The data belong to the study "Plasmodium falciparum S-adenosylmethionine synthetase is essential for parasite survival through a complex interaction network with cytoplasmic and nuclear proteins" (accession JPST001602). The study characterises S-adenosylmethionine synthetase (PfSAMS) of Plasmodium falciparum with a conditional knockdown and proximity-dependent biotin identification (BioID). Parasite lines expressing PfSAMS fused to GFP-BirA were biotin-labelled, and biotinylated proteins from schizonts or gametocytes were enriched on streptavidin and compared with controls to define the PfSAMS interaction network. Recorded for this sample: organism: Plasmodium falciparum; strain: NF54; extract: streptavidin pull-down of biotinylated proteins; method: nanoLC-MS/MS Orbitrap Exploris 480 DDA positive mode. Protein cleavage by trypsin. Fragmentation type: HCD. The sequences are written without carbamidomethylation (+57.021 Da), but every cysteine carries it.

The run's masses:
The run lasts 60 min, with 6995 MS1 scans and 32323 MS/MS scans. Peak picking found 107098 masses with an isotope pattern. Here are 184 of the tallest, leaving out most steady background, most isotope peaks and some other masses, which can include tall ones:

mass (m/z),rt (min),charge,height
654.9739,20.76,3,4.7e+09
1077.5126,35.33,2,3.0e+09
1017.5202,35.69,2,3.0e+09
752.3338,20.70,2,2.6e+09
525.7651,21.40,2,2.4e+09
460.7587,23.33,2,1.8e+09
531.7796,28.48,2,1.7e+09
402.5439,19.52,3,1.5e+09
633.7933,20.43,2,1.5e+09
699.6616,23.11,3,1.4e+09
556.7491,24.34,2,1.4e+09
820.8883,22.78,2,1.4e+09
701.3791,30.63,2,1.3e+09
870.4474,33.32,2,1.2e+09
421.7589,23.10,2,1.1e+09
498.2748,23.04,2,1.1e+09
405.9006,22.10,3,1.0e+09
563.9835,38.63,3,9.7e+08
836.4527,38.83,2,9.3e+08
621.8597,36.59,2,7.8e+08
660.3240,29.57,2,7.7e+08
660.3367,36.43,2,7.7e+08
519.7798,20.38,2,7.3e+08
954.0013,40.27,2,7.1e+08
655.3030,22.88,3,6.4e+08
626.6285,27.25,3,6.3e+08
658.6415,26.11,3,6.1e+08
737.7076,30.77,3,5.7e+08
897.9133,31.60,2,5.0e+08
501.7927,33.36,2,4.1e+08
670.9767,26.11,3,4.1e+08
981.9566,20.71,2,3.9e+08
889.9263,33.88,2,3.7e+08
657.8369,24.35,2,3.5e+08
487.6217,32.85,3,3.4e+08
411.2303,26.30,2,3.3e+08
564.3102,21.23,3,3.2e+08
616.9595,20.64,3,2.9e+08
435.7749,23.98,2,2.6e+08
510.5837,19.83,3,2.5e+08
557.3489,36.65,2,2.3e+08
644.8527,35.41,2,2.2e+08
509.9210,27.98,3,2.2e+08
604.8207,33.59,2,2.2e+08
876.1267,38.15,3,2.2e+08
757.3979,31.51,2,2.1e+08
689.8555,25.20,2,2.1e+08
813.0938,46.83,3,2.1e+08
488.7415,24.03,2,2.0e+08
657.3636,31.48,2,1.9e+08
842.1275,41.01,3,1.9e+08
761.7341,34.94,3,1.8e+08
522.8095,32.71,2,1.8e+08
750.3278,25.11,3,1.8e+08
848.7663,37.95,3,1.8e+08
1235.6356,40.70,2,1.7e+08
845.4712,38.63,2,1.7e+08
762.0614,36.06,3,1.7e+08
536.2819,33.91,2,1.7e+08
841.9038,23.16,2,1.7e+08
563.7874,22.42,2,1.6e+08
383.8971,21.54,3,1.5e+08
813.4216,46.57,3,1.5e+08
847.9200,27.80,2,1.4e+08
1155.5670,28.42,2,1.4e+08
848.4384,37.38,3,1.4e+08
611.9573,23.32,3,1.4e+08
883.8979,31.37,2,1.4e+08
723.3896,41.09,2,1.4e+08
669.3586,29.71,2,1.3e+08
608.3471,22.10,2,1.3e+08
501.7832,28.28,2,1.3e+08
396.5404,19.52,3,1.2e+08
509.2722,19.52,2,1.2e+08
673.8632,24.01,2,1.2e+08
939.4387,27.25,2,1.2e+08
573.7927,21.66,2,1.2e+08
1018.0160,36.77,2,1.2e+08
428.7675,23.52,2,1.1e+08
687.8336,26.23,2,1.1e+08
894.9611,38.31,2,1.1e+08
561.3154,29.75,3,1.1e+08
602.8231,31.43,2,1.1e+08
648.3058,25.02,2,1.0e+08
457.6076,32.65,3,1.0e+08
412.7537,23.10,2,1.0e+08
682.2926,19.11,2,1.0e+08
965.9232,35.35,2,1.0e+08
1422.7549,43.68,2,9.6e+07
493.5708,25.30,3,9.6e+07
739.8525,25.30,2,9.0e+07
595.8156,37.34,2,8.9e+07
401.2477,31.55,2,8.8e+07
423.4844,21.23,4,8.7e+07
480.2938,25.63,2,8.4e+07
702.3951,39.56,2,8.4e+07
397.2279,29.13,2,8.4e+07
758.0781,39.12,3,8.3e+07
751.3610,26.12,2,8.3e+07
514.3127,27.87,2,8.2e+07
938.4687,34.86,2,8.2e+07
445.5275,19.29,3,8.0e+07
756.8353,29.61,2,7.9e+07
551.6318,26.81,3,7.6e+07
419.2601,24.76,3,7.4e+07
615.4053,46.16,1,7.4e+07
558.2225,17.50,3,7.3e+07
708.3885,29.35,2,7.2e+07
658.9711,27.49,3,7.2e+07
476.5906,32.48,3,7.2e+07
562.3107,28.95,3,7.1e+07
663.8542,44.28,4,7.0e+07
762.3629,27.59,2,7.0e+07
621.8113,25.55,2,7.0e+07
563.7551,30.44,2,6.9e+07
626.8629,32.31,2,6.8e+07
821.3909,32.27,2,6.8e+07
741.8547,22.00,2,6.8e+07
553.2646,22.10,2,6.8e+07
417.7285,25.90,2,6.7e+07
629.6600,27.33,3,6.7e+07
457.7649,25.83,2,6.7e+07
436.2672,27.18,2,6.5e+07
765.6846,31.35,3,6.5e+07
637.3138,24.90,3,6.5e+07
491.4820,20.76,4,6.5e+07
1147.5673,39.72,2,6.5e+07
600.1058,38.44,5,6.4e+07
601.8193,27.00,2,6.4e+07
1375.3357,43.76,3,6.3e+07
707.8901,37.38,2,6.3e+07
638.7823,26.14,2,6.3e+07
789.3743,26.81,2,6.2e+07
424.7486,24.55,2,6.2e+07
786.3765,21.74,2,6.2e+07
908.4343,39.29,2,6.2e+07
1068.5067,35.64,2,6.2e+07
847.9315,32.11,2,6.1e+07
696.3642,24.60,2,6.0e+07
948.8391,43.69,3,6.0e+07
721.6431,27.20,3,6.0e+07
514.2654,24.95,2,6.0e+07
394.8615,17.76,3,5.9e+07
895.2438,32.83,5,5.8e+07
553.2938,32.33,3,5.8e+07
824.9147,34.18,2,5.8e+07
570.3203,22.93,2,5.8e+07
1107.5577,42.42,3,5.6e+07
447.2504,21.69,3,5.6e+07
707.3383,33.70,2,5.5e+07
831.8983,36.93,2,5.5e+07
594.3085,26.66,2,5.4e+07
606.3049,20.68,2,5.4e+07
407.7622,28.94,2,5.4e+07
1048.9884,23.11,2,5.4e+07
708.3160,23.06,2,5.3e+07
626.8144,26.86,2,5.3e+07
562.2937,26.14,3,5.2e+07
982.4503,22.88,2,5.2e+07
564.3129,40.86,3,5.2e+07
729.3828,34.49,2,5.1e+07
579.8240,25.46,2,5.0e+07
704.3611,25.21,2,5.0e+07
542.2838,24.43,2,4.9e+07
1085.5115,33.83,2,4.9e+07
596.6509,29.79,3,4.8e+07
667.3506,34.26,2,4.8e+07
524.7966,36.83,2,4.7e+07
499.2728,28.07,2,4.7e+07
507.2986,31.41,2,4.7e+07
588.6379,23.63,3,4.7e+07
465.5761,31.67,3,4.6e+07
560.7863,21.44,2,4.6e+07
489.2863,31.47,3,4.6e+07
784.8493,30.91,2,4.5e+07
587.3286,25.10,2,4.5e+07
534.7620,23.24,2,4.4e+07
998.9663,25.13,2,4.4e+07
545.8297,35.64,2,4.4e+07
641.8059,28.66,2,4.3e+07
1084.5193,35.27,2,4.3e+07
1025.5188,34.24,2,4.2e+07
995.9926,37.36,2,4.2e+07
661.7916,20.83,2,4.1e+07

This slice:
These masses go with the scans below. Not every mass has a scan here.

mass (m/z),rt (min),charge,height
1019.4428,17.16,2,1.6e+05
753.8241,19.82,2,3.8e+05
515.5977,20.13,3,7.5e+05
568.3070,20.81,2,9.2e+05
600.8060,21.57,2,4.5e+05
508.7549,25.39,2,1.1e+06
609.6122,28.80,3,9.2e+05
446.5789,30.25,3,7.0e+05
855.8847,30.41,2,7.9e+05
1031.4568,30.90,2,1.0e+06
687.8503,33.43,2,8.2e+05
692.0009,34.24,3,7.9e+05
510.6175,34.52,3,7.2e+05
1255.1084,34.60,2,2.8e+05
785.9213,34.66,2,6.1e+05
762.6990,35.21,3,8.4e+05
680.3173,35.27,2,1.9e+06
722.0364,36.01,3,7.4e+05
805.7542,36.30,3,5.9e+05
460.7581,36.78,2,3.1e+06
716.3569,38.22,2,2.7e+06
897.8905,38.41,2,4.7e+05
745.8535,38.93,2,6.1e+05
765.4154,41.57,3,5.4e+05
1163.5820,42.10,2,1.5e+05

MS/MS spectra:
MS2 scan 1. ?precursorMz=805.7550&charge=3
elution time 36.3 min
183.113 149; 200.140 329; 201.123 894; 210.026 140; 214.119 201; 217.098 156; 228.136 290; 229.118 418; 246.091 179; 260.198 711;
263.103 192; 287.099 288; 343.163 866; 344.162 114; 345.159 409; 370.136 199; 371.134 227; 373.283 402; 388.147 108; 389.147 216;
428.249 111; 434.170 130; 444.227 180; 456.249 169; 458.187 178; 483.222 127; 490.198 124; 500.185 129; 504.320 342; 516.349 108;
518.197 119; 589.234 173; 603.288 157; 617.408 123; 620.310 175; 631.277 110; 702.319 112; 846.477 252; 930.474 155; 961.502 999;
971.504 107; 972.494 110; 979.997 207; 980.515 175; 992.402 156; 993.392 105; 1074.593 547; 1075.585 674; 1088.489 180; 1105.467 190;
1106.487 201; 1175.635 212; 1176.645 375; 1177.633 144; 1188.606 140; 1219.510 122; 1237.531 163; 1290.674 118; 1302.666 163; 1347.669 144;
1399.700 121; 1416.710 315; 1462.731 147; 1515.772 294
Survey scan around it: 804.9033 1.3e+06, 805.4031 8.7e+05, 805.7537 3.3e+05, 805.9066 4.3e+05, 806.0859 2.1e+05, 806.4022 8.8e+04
What it could be:
- DLNIVNMVVNNNISNDEQIKK picked at isotope +1: confident, 98%
Assignments: 201.123 = a2 | 229.118 = b2 | 343.163 = b3 | 345.159 = int VNM | 428.249 = a4 | 444.227 = int VNMV | 456.249 = b4 | 516.349 = y4 | 930.474 = y16++ | 961.502 = y8 | 971.504 = y17-NH3++ | 979.997 = y17++ | 980.515 = b9-H2O | 1074.593 = y9 | 1188.606 = y10 | 1302.666 = y11 | 1399.700 = y12-NH3 | 1416.710 = y12 | 1515.772 = y13

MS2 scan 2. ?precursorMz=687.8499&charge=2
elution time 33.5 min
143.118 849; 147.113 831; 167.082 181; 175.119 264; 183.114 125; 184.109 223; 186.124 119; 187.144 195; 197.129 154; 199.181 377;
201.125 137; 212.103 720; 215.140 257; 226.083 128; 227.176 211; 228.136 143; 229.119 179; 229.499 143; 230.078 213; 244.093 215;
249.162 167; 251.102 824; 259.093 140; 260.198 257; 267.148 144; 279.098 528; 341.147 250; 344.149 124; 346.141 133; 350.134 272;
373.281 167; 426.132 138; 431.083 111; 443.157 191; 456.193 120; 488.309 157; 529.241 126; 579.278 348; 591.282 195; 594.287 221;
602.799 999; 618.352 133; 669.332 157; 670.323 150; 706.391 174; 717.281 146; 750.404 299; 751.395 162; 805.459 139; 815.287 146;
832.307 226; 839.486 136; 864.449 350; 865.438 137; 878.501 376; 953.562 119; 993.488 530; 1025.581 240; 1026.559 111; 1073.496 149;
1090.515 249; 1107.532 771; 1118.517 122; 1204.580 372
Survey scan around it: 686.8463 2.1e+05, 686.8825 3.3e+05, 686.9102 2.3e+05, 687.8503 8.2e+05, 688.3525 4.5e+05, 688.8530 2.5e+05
What it could be:
- GIPNENFDDLLK: confident, 99%
Assignments: 143.118 = a2 | 147.113 = y1 | 260.198 = y2 | 341.147 = int PNE | 373.281 = y3 | 488.309 = y4 | 594.287 = y10-NH3++ | 602.799 = y10++ | 717.281 = int PNENFD | 750.404 = y6 | 864.449 = y7 | 993.488 = y8 | 1090.515 = y9-NH3 | 1107.532 = y9 | 1204.580 = y10

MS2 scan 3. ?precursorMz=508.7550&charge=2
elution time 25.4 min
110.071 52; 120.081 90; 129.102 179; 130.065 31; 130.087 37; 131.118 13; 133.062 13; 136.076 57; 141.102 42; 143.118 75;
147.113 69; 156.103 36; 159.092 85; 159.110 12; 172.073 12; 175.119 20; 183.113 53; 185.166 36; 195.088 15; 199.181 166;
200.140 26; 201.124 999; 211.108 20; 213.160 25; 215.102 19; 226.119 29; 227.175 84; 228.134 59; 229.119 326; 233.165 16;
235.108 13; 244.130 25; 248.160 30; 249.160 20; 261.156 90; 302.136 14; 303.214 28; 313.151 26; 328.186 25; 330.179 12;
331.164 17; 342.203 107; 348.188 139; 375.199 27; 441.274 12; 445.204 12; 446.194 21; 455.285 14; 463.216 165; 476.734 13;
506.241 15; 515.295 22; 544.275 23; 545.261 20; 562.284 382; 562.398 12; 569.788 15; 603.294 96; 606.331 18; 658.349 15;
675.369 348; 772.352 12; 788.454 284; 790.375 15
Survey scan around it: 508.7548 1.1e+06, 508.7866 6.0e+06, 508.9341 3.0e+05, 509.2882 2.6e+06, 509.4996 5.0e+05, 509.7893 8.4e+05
What it could be:
- INWPMNNK: probable, 90%
Assignments: 129.102 = y1-H2O | 130.087 = y1-NH3 | 147.113 = y1 | 159.092 = imm W | 200.140 = a2 | 211.108 = b2-NH3 | 228.134 = b2 | 244.130 = y2-NH3 | 261.156 = y2 | 375.199 = y3 | 506.241 = y4 | 603.294 = y5 | 772.352 = y6-NH3

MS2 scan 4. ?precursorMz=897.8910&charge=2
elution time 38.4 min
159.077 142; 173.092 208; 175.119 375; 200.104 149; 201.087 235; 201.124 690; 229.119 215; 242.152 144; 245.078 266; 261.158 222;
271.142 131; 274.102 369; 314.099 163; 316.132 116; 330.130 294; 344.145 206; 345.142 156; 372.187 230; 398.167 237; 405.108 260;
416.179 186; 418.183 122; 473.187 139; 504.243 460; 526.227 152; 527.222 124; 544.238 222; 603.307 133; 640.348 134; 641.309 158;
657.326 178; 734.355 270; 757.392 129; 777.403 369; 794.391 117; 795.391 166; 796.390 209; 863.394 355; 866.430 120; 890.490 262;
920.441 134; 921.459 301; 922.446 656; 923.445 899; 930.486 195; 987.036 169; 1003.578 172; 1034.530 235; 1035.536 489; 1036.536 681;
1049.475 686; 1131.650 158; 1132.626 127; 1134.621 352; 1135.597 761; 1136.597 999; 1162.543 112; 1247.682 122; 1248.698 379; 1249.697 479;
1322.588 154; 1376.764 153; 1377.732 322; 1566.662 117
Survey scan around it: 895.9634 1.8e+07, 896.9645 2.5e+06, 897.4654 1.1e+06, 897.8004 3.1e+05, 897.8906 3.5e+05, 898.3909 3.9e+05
What it could be:
- DIDECIWEMVDQNK: confident, 99%
Assignments: 201.124 = a2 | 229.119 = b2 | 261.158 = y2 | 344.145 = b3 | 372.187 = y3-NH3 | 405.108 = int DEC | 473.187 = b4 | 504.243 = y4 | 603.307 = y5 | 734.355 = y6 | 863.394 = y7 | 1049.475 = y8 | 1162.543 = y9 | 1322.588 = y10 | 1566.662 = y12

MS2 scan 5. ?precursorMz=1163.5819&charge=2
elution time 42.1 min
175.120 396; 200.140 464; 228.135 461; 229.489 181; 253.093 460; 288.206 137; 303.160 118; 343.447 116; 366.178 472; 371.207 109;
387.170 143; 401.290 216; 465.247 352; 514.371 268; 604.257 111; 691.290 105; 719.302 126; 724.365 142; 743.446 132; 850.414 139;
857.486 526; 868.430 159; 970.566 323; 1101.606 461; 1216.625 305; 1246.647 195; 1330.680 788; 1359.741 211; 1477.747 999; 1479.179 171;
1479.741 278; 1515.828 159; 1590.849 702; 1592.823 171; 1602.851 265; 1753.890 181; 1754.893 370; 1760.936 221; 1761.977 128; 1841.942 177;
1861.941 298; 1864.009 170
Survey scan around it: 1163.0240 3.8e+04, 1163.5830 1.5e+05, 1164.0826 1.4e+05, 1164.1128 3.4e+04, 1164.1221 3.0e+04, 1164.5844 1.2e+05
What it could be:
- NIGSNSYLFNDMINNDIILR: confident, 99%
Assignments: 175.120 = y1 | 200.140 = a2 | 228.135 = b2 | 288.206 = y2 | 401.290 = y3 | 514.371 = y4 | 719.302 = b7-NH3 | 743.446 = y6 | 857.486 = y7 | 868.430 = y14-H2O++ | 970.566 = y8 | 1101.606 = y9 | 1216.625 = y10 | 1330.680 = y11 | 1477.747 = y12 | 1590.849 = y13 | 1753.890 = y14 | 1754.893 = y14 M+1
Looks chimeric with: HDIVTSASGVIALLNEEETSLK [z=2] - 253.093 = b2 | 366.178 = b3 | 465.247 = b4 | 724.365 = b7 | 1246.647 = y11 | 1359.741 = y12 | 1515.828 = y14 | 1602.851 = y15 | 1760.936 = y17

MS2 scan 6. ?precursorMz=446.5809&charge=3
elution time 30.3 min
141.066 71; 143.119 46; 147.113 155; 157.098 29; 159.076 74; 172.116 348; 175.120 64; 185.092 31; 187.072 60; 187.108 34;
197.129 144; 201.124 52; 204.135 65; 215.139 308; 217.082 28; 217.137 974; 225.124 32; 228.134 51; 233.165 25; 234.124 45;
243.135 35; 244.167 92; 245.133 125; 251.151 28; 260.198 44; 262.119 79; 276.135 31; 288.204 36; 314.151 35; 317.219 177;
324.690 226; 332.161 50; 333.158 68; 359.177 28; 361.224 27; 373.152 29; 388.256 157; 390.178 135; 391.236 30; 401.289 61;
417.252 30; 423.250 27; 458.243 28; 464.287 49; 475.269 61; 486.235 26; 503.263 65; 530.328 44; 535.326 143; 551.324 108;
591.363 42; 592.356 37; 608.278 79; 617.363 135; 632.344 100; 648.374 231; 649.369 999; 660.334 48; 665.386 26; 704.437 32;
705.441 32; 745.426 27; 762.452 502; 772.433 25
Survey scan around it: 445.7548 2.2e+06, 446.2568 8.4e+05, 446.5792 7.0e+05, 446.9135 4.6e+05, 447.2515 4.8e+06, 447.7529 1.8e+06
What it could be:
- HLNADGLSELIR: probable, 90%
Assignments: 175.120 = y1 | 251.151 = b2 | 276.135 = b5++ | 288.204 = y2 | 401.289 = y3 | 530.328 = y4 | 608.278 = b6 | 617.363 = y5

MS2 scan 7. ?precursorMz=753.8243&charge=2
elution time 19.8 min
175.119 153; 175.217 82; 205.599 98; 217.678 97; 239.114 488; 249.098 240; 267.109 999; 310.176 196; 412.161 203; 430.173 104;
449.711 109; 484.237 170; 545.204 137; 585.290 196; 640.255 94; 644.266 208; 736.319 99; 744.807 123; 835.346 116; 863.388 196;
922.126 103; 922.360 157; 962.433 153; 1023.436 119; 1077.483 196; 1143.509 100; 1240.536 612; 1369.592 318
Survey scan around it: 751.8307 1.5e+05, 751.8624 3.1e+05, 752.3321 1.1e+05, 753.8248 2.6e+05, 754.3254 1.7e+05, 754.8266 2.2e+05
What it could be:
- HEYDVYDTSSYK: confident, 99%
Assignments: 239.114 = a2 | 249.098 = b2-H2O | 267.109 = b2 | 310.176 = y2 | 412.161 = b3-H2O | 430.173 = b3 | 484.237 = y4 | 545.204 = b4 | 585.290 = y5 | 644.266 = b5 | 744.807 = parent-H2O++ | 863.388 = y7 | 922.360 = b7 | 962.433 = y8 | 1077.483 = y9 | 1240.536 = y10 | 1369.592 = y11

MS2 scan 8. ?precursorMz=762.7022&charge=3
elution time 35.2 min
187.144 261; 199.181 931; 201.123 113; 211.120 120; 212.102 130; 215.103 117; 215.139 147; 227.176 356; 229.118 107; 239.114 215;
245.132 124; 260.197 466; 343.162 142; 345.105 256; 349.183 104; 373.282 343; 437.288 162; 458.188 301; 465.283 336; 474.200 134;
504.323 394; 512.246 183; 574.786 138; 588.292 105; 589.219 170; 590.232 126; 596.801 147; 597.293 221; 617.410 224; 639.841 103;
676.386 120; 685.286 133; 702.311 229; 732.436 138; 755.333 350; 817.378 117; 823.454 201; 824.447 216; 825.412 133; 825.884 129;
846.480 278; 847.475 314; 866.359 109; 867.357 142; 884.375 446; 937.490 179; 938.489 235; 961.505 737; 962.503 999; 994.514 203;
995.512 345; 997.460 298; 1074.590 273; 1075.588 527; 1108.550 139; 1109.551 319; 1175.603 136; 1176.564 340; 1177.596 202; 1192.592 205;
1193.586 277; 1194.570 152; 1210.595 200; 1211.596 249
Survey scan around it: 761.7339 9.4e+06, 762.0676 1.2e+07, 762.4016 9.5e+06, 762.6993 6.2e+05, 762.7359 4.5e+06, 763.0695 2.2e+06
What it could be:
- VDVLDKFDDEILENEYSSR: probable, 90%
Assignments: 215.103 = b2 | 349.183 = y3 | 512.246 = y4 | 755.333 = y6 | 866.359 = y7-H2O | 867.357 = y7-NH3 | 884.375 = y7 | 997.460 = y8

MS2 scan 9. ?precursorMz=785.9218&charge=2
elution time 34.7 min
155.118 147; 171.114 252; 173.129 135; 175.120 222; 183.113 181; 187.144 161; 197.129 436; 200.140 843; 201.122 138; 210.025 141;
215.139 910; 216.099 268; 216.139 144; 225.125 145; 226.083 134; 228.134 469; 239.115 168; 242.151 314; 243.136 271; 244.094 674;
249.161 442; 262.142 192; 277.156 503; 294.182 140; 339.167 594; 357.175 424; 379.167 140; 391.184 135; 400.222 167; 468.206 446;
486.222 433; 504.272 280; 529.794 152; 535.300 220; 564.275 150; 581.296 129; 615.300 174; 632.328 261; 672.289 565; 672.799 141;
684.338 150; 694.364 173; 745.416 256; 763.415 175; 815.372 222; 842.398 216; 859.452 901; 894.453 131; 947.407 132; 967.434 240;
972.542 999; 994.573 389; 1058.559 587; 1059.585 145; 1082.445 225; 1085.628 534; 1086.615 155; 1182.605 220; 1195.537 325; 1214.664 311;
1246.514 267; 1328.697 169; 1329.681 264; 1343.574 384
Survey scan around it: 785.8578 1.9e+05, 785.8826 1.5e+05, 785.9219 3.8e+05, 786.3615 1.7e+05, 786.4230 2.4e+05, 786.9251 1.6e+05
What it could be:
- EINELLNIQLEDK: confident, 99%
Assignments: 215.139 = a2 | 225.125 = b2-H2O | 243.136 = b2 | 262.142 = y2 | 339.167 = b3-H2O | 357.175 = b3 | 391.184 = y3 | 468.206 = b4-H2O | 486.222 = b4 | 504.272 = y4 | 581.296 = b5-H2O | 615.300 = y5-NH3 | 632.328 = y5 | 745.416 = y6 | 859.452 = y7 | 972.542 = y8 | 1085.628 = y9 | 1214.664 = y10 | 1328.697 = y11

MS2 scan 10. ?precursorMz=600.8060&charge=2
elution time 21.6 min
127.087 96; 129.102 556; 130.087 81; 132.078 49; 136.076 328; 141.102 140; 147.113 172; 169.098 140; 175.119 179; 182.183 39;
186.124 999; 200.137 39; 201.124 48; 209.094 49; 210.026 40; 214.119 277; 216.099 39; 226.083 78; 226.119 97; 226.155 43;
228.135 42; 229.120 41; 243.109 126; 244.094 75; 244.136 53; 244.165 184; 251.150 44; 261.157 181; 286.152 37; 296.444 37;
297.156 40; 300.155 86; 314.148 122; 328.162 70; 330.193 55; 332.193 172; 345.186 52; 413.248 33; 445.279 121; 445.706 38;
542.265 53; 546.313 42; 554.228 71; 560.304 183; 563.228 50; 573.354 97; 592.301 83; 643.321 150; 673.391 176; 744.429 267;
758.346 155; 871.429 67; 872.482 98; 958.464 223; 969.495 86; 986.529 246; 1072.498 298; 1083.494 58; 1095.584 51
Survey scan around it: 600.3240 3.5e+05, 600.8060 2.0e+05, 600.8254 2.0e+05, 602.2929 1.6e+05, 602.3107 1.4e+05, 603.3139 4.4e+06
What it could be:
- KNSIDFSYAR: confident, 99%
Assignments: 136.076 = imm Y | 175.119 = y1 | 226.119 = b2-NH3 | 643.321 = y5 | 758.346 = y6 | 871.429 = y7 | 958.464 = y8 | 1072.498 = y9
Looks chimeric with: NVNQAIDIANK [z=2] - 147.113 = y1 | 214.119 = b2 | 261.157 = y2 | 328.162 = b3 | 332.193 = y3 | 445.279 = y4 | 560.304 = y5 | 673.391 = y6 | 744.429 = y7 | 872.482 = y8 | 986.529 = y9

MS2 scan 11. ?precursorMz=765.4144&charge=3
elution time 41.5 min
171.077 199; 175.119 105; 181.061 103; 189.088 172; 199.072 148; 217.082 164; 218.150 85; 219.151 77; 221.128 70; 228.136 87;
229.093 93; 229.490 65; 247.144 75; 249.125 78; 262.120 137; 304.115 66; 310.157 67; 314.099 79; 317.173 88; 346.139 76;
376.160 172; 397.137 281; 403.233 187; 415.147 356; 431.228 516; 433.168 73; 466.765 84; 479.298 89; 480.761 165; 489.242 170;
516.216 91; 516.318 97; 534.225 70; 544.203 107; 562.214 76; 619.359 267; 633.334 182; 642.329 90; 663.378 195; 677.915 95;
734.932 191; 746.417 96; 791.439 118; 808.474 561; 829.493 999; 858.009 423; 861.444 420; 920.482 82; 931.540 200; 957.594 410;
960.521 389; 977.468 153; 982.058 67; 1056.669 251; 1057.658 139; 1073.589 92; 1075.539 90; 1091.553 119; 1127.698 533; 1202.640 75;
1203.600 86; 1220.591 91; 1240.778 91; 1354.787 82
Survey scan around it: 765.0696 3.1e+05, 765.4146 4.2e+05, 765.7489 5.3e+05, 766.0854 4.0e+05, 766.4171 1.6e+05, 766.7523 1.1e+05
What it could be:
- ESDTFVFNNIAVKPIPSLFR: confident, 99%
Assignments: 175.119 = y1 | 189.088 = a2 | 199.072 = b2-H2O | 217.082 = b2 | 219.151 = int FV-CO | 221.128 = int TF-CO | 228.136 = int NI | 229.093 = int NN | 247.144 = int FV | 249.125 = int TF | 262.120 = int FN | 304.115 = a3 | 314.099 = b3-H2O | 376.160 = int FNN | 415.147 = b4-H2O | 479.298 = y8++ | 562.214 = b5-H2O | 619.359 = y5 | 677.915 = y12++ | 734.932 = y13++ | 808.474 = y14++ | 829.493 = y7 | 858.009 = y15++ | 931.540 = y16++ | 957.594 = y8 | 982.058 = y17++ | 1056.669 = y9 | 1127.698 = y10 | 1240.778 = y11

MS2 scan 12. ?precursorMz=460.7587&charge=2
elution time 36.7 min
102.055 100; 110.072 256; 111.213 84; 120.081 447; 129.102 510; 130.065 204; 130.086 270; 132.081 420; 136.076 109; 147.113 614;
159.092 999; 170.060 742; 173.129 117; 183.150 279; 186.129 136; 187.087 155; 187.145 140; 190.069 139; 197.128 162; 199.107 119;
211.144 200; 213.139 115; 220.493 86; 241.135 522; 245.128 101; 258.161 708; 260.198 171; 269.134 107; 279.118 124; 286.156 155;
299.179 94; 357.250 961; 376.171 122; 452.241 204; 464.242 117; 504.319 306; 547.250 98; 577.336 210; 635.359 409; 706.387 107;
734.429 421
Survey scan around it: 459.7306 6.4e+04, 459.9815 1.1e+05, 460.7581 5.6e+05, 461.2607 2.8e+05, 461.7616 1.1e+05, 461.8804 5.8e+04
What it could be:
- WVMFPIK: confident, 99%
Assignments: 120.081 = imm F | 129.102 = y1-H2O | 130.086 = y1-NH3 | 147.113 = y1 | 159.092 = imm W | 183.150 = int PI-CO | 211.144 = int PI | 245.128 = int FP | 258.161 = a2 | 260.198 = y2 | 279.118 = int MF | 286.156 = b2 | 357.250 = y3 | 376.171 = int MFP | 452.241 = parent-NH3++ | 504.319 = y4 | 635.359 = y5 | 734.429 = y6

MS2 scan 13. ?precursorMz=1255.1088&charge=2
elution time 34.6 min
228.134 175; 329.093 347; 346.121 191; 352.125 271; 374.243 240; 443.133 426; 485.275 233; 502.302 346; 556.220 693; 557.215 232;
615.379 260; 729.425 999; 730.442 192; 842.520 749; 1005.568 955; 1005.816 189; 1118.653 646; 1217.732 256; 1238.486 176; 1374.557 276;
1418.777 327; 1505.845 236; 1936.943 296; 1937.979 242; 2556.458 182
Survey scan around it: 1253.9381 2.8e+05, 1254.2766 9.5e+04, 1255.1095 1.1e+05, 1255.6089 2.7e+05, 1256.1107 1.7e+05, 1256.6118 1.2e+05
What it could be:
- QGCNLNDSDSSNVLYINIQNIK: confident, 99%
Assignments: 228.134 = int NL | 329.093 = b3-NH3 | 346.121 = b3 | 374.243 = y3 | 443.133 = b4-NH3 | 485.275 = y4-NH3 | 502.302 = y4 | 556.220 = b5-NH3 | 615.379 = y5 | 729.425 = y6 | 842.520 = y7 | 1005.568 = y8 | 1118.653 = y9 | 1217.732 = y10 | 1418.777 = y12 | 1505.845 = y13 | 1936.943 = y17

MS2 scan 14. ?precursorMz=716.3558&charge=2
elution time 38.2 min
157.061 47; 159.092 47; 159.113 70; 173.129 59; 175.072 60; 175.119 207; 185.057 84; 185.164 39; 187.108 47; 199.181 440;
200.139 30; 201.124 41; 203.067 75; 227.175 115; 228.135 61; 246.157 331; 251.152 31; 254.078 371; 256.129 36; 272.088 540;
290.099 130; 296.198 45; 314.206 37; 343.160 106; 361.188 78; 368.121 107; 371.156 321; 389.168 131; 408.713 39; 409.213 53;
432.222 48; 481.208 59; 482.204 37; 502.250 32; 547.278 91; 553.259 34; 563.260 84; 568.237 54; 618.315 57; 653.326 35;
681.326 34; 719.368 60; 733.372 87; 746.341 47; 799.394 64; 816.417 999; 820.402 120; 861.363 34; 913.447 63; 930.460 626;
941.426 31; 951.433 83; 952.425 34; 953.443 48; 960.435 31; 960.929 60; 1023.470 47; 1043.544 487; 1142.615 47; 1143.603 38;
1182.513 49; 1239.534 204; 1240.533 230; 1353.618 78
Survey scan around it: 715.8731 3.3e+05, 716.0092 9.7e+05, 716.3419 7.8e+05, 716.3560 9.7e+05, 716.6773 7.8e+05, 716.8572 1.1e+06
What it could be:
- DSSVLNPTAWWR: confident, 99%
Assignments: 159.092 = imm W | 159.113 = int SV-CO | 175.072 = a2 | 175.119 = y1 | 185.057 = b2-H2O | 187.108 = int SV | 200.139 = int LN-CO | 203.067 = b2 | 228.135 = int LN | 272.088 = b3-H2O | 290.099 = b3 | 371.156 = b4-H2O | 389.168 = b4 | 408.713 = y6++ | 502.250 = b5 | 547.278 = y3 | 618.315 = y4 | 719.368 = y5 | 799.394 = y6-NH3 | 816.417 = y6 | 930.460 = y7 | 1043.544 = y8 | 1142.615 = y9

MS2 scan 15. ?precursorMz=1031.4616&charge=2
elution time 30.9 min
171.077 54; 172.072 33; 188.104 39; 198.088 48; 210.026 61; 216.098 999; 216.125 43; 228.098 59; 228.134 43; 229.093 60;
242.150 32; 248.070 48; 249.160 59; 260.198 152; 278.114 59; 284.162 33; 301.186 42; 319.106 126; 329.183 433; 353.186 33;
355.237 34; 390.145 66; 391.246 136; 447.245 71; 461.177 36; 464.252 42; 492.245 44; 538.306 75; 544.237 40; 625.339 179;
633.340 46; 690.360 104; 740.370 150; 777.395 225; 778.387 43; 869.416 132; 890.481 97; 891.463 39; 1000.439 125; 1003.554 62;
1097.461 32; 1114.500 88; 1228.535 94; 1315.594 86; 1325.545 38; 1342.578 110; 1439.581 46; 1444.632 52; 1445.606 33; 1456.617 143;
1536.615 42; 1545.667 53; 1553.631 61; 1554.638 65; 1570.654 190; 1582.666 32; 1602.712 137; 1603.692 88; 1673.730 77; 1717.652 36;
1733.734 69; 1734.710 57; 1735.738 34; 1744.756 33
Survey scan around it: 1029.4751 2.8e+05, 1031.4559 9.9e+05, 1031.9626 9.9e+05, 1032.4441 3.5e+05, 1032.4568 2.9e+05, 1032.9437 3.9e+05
What it could be:
- TNLYNNNNNMEDSFMIK: confident, 99%
Assignments: 188.104 = a2 | 198.088 = b2-H2O | 216.098 = b2 | 228.134 = int NL | 229.093 = int NN | 260.198 = y2 | 278.114 = int YN | 301.186 = a3 | 329.183 = b3 | 464.252 = a4 | 492.245 = b4 | 538.306 = y4 | 625.339 = y5 | 740.370 = y6 | 869.416 = y7 | 1000.439 = y8 | 1097.461 = y9-NH3 | 1114.500 = y9 | 1228.535 = y10 | 1325.545 = y11-NH3 | 1342.578 = y11 | 1439.581 = y12-NH3 | 1456.617 = y12 | 1553.631 = y13-NH3 | 1554.638 = y13-NH3 M+1 | 1570.654 = y13 | 1733.734 = y14

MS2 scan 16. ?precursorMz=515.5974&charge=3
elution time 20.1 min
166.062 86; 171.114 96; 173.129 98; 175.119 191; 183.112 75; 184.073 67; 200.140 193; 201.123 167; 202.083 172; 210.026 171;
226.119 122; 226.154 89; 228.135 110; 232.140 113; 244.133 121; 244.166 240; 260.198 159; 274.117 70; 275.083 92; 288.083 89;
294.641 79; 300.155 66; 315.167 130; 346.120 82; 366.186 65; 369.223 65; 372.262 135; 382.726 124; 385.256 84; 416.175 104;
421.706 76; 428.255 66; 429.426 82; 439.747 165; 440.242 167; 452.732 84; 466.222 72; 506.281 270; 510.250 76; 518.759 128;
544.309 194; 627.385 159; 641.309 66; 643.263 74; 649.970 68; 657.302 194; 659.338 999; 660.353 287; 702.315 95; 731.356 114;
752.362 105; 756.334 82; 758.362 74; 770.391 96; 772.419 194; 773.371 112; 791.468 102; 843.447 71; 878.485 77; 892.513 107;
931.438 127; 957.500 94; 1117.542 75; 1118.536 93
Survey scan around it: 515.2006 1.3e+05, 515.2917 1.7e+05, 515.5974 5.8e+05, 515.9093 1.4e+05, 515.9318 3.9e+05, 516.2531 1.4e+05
What it could be:
- ISNICNAIN[Deamidated]GDKPK: confident, 99%
Assignments: 173.129 = a2 | 183.112 = b2-H2O | 201.123 = b2 | 226.154 = y2-H2O | 244.166 = y2 | 288.083 = int N[Deamidated]GD | 300.155 = int AIN[Deamidated] | 315.167 = b3 | 346.120 = int CNA | 372.262 = y3 | 416.175 = int N[Deamidated]GDK | 428.255 = b4 | 544.309 = y5 | 659.338 = y6 | 702.315 = b6 | 756.334 = b7-NH3 | 772.419 = y7 | 773.371 = b7 | 843.447 = y8 | 957.500 = y9 | 1117.542 = y10 | 1118.536 = y10 M+1

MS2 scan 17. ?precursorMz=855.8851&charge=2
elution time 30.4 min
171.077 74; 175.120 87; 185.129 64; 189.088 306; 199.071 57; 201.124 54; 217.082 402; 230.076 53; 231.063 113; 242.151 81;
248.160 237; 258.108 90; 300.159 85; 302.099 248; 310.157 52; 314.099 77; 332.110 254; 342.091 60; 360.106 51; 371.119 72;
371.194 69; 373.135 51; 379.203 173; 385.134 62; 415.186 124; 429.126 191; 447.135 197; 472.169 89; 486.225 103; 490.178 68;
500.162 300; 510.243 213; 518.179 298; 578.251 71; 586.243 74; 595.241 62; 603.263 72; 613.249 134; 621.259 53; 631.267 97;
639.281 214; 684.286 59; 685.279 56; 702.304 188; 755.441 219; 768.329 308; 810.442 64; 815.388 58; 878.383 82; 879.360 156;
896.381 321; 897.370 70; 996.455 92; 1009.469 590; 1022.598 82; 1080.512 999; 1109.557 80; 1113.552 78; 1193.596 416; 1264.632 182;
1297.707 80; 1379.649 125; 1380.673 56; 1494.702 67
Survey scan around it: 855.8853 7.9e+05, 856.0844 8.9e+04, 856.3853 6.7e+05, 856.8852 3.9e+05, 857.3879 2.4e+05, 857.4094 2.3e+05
What it could be:
- SEDDALALQEEMMTK: confident, 99%
Assignments: 185.129 = int AL | 189.088 = a2 | 199.071 = b2-H2O | 217.082 = b2 | 231.063 = int DD | 242.151 = int LQ | 248.160 = y2 | 258.108 = int QE | 300.159 = int DAL | 302.099 = int DDA | 314.099 = b3-H2O | 332.110 = b3 | 360.106 = int EDD | 371.194 = int LQE | 379.203 = y3 | 415.186 = int DDAL | 429.126 = b4-H2O | 447.135 = b4 | 490.178 = a5 | 500.162 = b5-H2O | 510.243 = y4 | 518.179 = b5 | 603.263 = a6 | 613.249 = b6-H2O | 631.267 = b6 | 639.281 = y5 | 684.286 = b7-H2O | 702.304 = b7 | 768.329 = y6 | 815.388 = b8 | 878.383 = y7-H2O | 879.360 = y7-NH3 | 896.381 = y7 | 1009.469 = y8 | 1080.512 = y9 | 1193.596 = y10 | 1264.632 = y11 | 1379.649 = y12 | 1494.702 = y13

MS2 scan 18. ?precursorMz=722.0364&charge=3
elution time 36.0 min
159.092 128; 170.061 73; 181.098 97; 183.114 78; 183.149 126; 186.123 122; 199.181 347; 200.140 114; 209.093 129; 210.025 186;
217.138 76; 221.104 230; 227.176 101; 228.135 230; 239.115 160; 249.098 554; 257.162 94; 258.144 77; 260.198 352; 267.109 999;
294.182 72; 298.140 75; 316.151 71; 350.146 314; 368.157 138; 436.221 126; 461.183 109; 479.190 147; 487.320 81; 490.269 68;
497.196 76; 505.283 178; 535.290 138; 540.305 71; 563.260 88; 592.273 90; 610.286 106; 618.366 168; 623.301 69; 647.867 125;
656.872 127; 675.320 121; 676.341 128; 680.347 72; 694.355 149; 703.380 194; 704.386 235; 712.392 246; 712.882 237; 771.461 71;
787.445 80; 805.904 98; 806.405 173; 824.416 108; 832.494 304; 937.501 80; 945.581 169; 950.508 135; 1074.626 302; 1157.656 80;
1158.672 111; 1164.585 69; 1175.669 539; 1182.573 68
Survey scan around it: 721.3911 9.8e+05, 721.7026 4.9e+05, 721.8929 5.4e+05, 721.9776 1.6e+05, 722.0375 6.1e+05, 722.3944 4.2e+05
What it could be:
- EPINVFNGDNIYHYVLQK picked at isotope +1: possible, 50%
- EPINVFN[Deamidated]GDNIYHYVLQK: unlikely, 5%
- something unlisted: possible, 45%
The extra dalton could be deamidation or an isotope peak.
Assignments for the first candidate: 209.093 = b2-H2O | 257.162 = y2-H2O | 258.144 = y2-NH3 | 436.221 = b4-H2O | 487.320 = y4 | 535.290 = b5-H2O | 787.445 = y6 | 805.904 = y13++ | 806.405 = y13++ M+1 | 950.508 = y7

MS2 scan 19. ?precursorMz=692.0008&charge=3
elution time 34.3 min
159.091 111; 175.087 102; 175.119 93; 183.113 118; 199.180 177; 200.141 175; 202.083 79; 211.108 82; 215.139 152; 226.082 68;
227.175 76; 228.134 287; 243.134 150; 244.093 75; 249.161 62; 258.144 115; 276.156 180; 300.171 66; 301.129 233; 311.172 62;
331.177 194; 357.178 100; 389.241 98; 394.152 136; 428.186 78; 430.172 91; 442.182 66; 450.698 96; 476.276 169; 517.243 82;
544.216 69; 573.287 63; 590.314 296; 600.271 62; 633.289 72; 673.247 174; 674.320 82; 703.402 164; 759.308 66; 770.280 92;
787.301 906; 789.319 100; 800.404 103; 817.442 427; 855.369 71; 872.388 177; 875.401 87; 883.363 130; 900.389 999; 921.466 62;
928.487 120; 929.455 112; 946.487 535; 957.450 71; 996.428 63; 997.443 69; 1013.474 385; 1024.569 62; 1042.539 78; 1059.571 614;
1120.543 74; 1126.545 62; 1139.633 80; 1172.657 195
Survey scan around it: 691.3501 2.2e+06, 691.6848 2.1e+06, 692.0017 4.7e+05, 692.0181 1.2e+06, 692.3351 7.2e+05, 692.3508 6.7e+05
What it could be: no peptide assigned
Some peaks fit a peptide that may have been co-isolated: YHENENILLENLNSLEK [z=3] - 276.156 = y2 | 301.129 = b2 | 389.241 = y3 | 430.172 = b3 | 544.216 = b4 | 590.314 = y5 | 703.402 = y6 | 787.301 = b6 | 817.442 = y7 | 900.389 = b7 | 946.487 = y8 | 1013.474 = b8 | 1059.571 = y9 | 1126.545 = b9 | 1172.657 = y10

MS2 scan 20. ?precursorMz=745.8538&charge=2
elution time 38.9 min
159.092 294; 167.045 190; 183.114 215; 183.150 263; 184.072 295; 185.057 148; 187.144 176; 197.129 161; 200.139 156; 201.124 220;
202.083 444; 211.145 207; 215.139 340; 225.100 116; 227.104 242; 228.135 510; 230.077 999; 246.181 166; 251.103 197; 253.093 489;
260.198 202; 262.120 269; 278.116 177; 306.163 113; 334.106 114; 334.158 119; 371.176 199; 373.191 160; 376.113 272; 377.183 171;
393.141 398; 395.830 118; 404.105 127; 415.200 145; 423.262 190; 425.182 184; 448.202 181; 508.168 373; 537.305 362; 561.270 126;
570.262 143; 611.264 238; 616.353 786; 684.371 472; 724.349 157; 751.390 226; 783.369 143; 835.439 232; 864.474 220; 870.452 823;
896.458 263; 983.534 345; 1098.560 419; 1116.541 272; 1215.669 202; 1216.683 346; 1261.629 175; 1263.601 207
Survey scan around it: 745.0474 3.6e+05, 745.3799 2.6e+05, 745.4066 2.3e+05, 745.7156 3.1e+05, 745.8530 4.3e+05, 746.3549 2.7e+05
What it could be:
- NDYDIWFNYIK: confident, 99%
Assignments: 159.092 = imm W | 202.083 = a2 | 230.077 = b2 | 260.198 = y2 | 376.113 = b3-NH3 | 393.141 = b3 | 415.200 = int DIW | 423.262 = y3 | 425.182 = int FNY | 448.202 = int WFN | 508.168 = b4 | 537.305 = y4 | 611.264 = int WFNY | 684.371 = y5 | 870.452 = y6 | 983.534 = y7 | 1098.560 = y8 | 1261.629 = y9

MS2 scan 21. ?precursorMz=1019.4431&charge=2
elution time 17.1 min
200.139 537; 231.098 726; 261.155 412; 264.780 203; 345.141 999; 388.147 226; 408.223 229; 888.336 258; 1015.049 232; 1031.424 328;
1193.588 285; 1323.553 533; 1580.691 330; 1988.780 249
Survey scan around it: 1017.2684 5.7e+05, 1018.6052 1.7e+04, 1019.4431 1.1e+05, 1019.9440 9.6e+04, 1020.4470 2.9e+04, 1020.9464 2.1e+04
What it could be:
- TENIQENNNDTNNEFNK: probable, 90%
Assignments: 231.098 = b2 | 261.155 = y2 | 345.141 = b3 | 408.223 = y3 | 1323.553 = y11

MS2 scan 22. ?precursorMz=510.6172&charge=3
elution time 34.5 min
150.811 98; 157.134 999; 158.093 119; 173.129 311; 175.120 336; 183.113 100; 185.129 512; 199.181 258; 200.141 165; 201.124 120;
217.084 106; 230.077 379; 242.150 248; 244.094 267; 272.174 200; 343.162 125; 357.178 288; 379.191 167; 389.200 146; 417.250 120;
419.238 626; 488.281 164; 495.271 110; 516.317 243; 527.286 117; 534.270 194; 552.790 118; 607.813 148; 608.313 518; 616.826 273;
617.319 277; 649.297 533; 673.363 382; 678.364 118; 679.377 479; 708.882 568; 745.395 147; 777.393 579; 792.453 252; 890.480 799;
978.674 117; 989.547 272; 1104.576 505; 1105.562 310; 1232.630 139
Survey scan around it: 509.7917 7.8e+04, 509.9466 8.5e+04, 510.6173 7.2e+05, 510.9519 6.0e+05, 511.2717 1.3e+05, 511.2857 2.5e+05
What it could be:
- IALQDVIKDDFPR: confident, 99%
Assignments: 157.134 = a2 | 158.093 = y1-NH3 | 175.120 = y1 | 185.129 = b2 | 242.150 = int LQ | 244.094 = int QD | 272.174 = y2 | 343.162 = int QDV | 357.178 = int LQD | 389.200 = y6++ | 419.238 = y3 | 495.271 = y8++ | 534.270 = y4 | 552.790 = y9++ | 607.813 = y10-H2O++ | 608.313 = y10-NH3++ | 616.826 = y10++ | 649.297 = y5 | 673.363 = y11++ | 678.364 = b12++ | 708.882 = y12++ | 777.393 = y6 | 890.480 = y7 | 989.547 = y8 | 1104.576 = y9 | 1232.630 = y10

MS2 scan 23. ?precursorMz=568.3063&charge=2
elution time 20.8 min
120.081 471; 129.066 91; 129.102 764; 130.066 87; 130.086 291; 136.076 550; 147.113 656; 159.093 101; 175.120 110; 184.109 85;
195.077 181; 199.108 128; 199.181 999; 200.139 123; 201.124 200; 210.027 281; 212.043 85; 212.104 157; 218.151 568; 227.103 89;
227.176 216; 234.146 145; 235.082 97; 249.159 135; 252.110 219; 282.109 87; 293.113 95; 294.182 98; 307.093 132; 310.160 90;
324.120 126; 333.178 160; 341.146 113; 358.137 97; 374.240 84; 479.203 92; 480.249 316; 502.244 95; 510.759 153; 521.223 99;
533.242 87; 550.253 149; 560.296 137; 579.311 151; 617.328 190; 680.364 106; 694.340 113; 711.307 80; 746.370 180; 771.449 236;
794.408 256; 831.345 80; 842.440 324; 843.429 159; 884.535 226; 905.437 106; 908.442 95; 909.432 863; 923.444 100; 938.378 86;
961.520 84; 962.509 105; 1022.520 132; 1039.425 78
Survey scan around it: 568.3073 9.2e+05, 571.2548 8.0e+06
What it could be:
- IIYENENIK: probable, 95%
Assignments: 129.102 = y1-H2O | 130.086 = y1-NH3 | 136.076 = imm Y | 147.113 = y1 | 199.181 = a2 | 227.176 = b2 | 358.137 = int NEN | 374.240 = y3 | 617.328 = y5 | 746.370 = y6 | 909.432 = y7 | 1022.520 = y8
Looks chimeric with: NPENTVFDAK [z=2] - 212.104 = b2 | 218.151 = y2 | 333.178 = y3 | 341.146 = b3 | 480.249 = y4 | 579.311 = y5 | 680.364 = y6 | 794.408 = y7 | 923.444 = y8

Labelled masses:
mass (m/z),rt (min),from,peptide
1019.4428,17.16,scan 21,TENIQENNNDTNNEFNK
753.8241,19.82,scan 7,HEYDVYDTSSYK
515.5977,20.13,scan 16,ISNICNAIN[Deamidated]GDKPK
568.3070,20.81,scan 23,IIYENENIK
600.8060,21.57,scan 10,KNSIDFSYAR
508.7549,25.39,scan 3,INWPMNNK
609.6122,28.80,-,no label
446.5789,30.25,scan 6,HLNADGLSELIR
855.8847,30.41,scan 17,SEDDALALQEEMMTK
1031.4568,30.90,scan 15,TNLYNNNNNMEDSFMIK
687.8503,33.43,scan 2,GIPNENFDDLLK
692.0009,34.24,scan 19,no label
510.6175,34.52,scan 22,IALQDVIKDDFPR
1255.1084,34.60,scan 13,QGCNLNDSDSSNVLYINIQNIK
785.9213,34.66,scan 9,EINELLNIQLEDK
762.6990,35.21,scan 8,VDVLDKFDDEILENEYSSR
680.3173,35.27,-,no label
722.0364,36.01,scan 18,EPINVFNGDNIYHYVLQK picked at isotope +1 (uncertain)
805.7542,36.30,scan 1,DLNIVNMVVNNNISNDEQIKK picked at isotope +1
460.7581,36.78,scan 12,WVMFPIK
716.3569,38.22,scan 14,DSSVLNPTAWWR
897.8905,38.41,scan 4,DIDECIWEMVDQNK
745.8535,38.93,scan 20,NDYDIWFNYIK
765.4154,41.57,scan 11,ESDTFVFNNIAVKPIPSLFR
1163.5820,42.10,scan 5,NIGSNSYLFNDMINNDIILR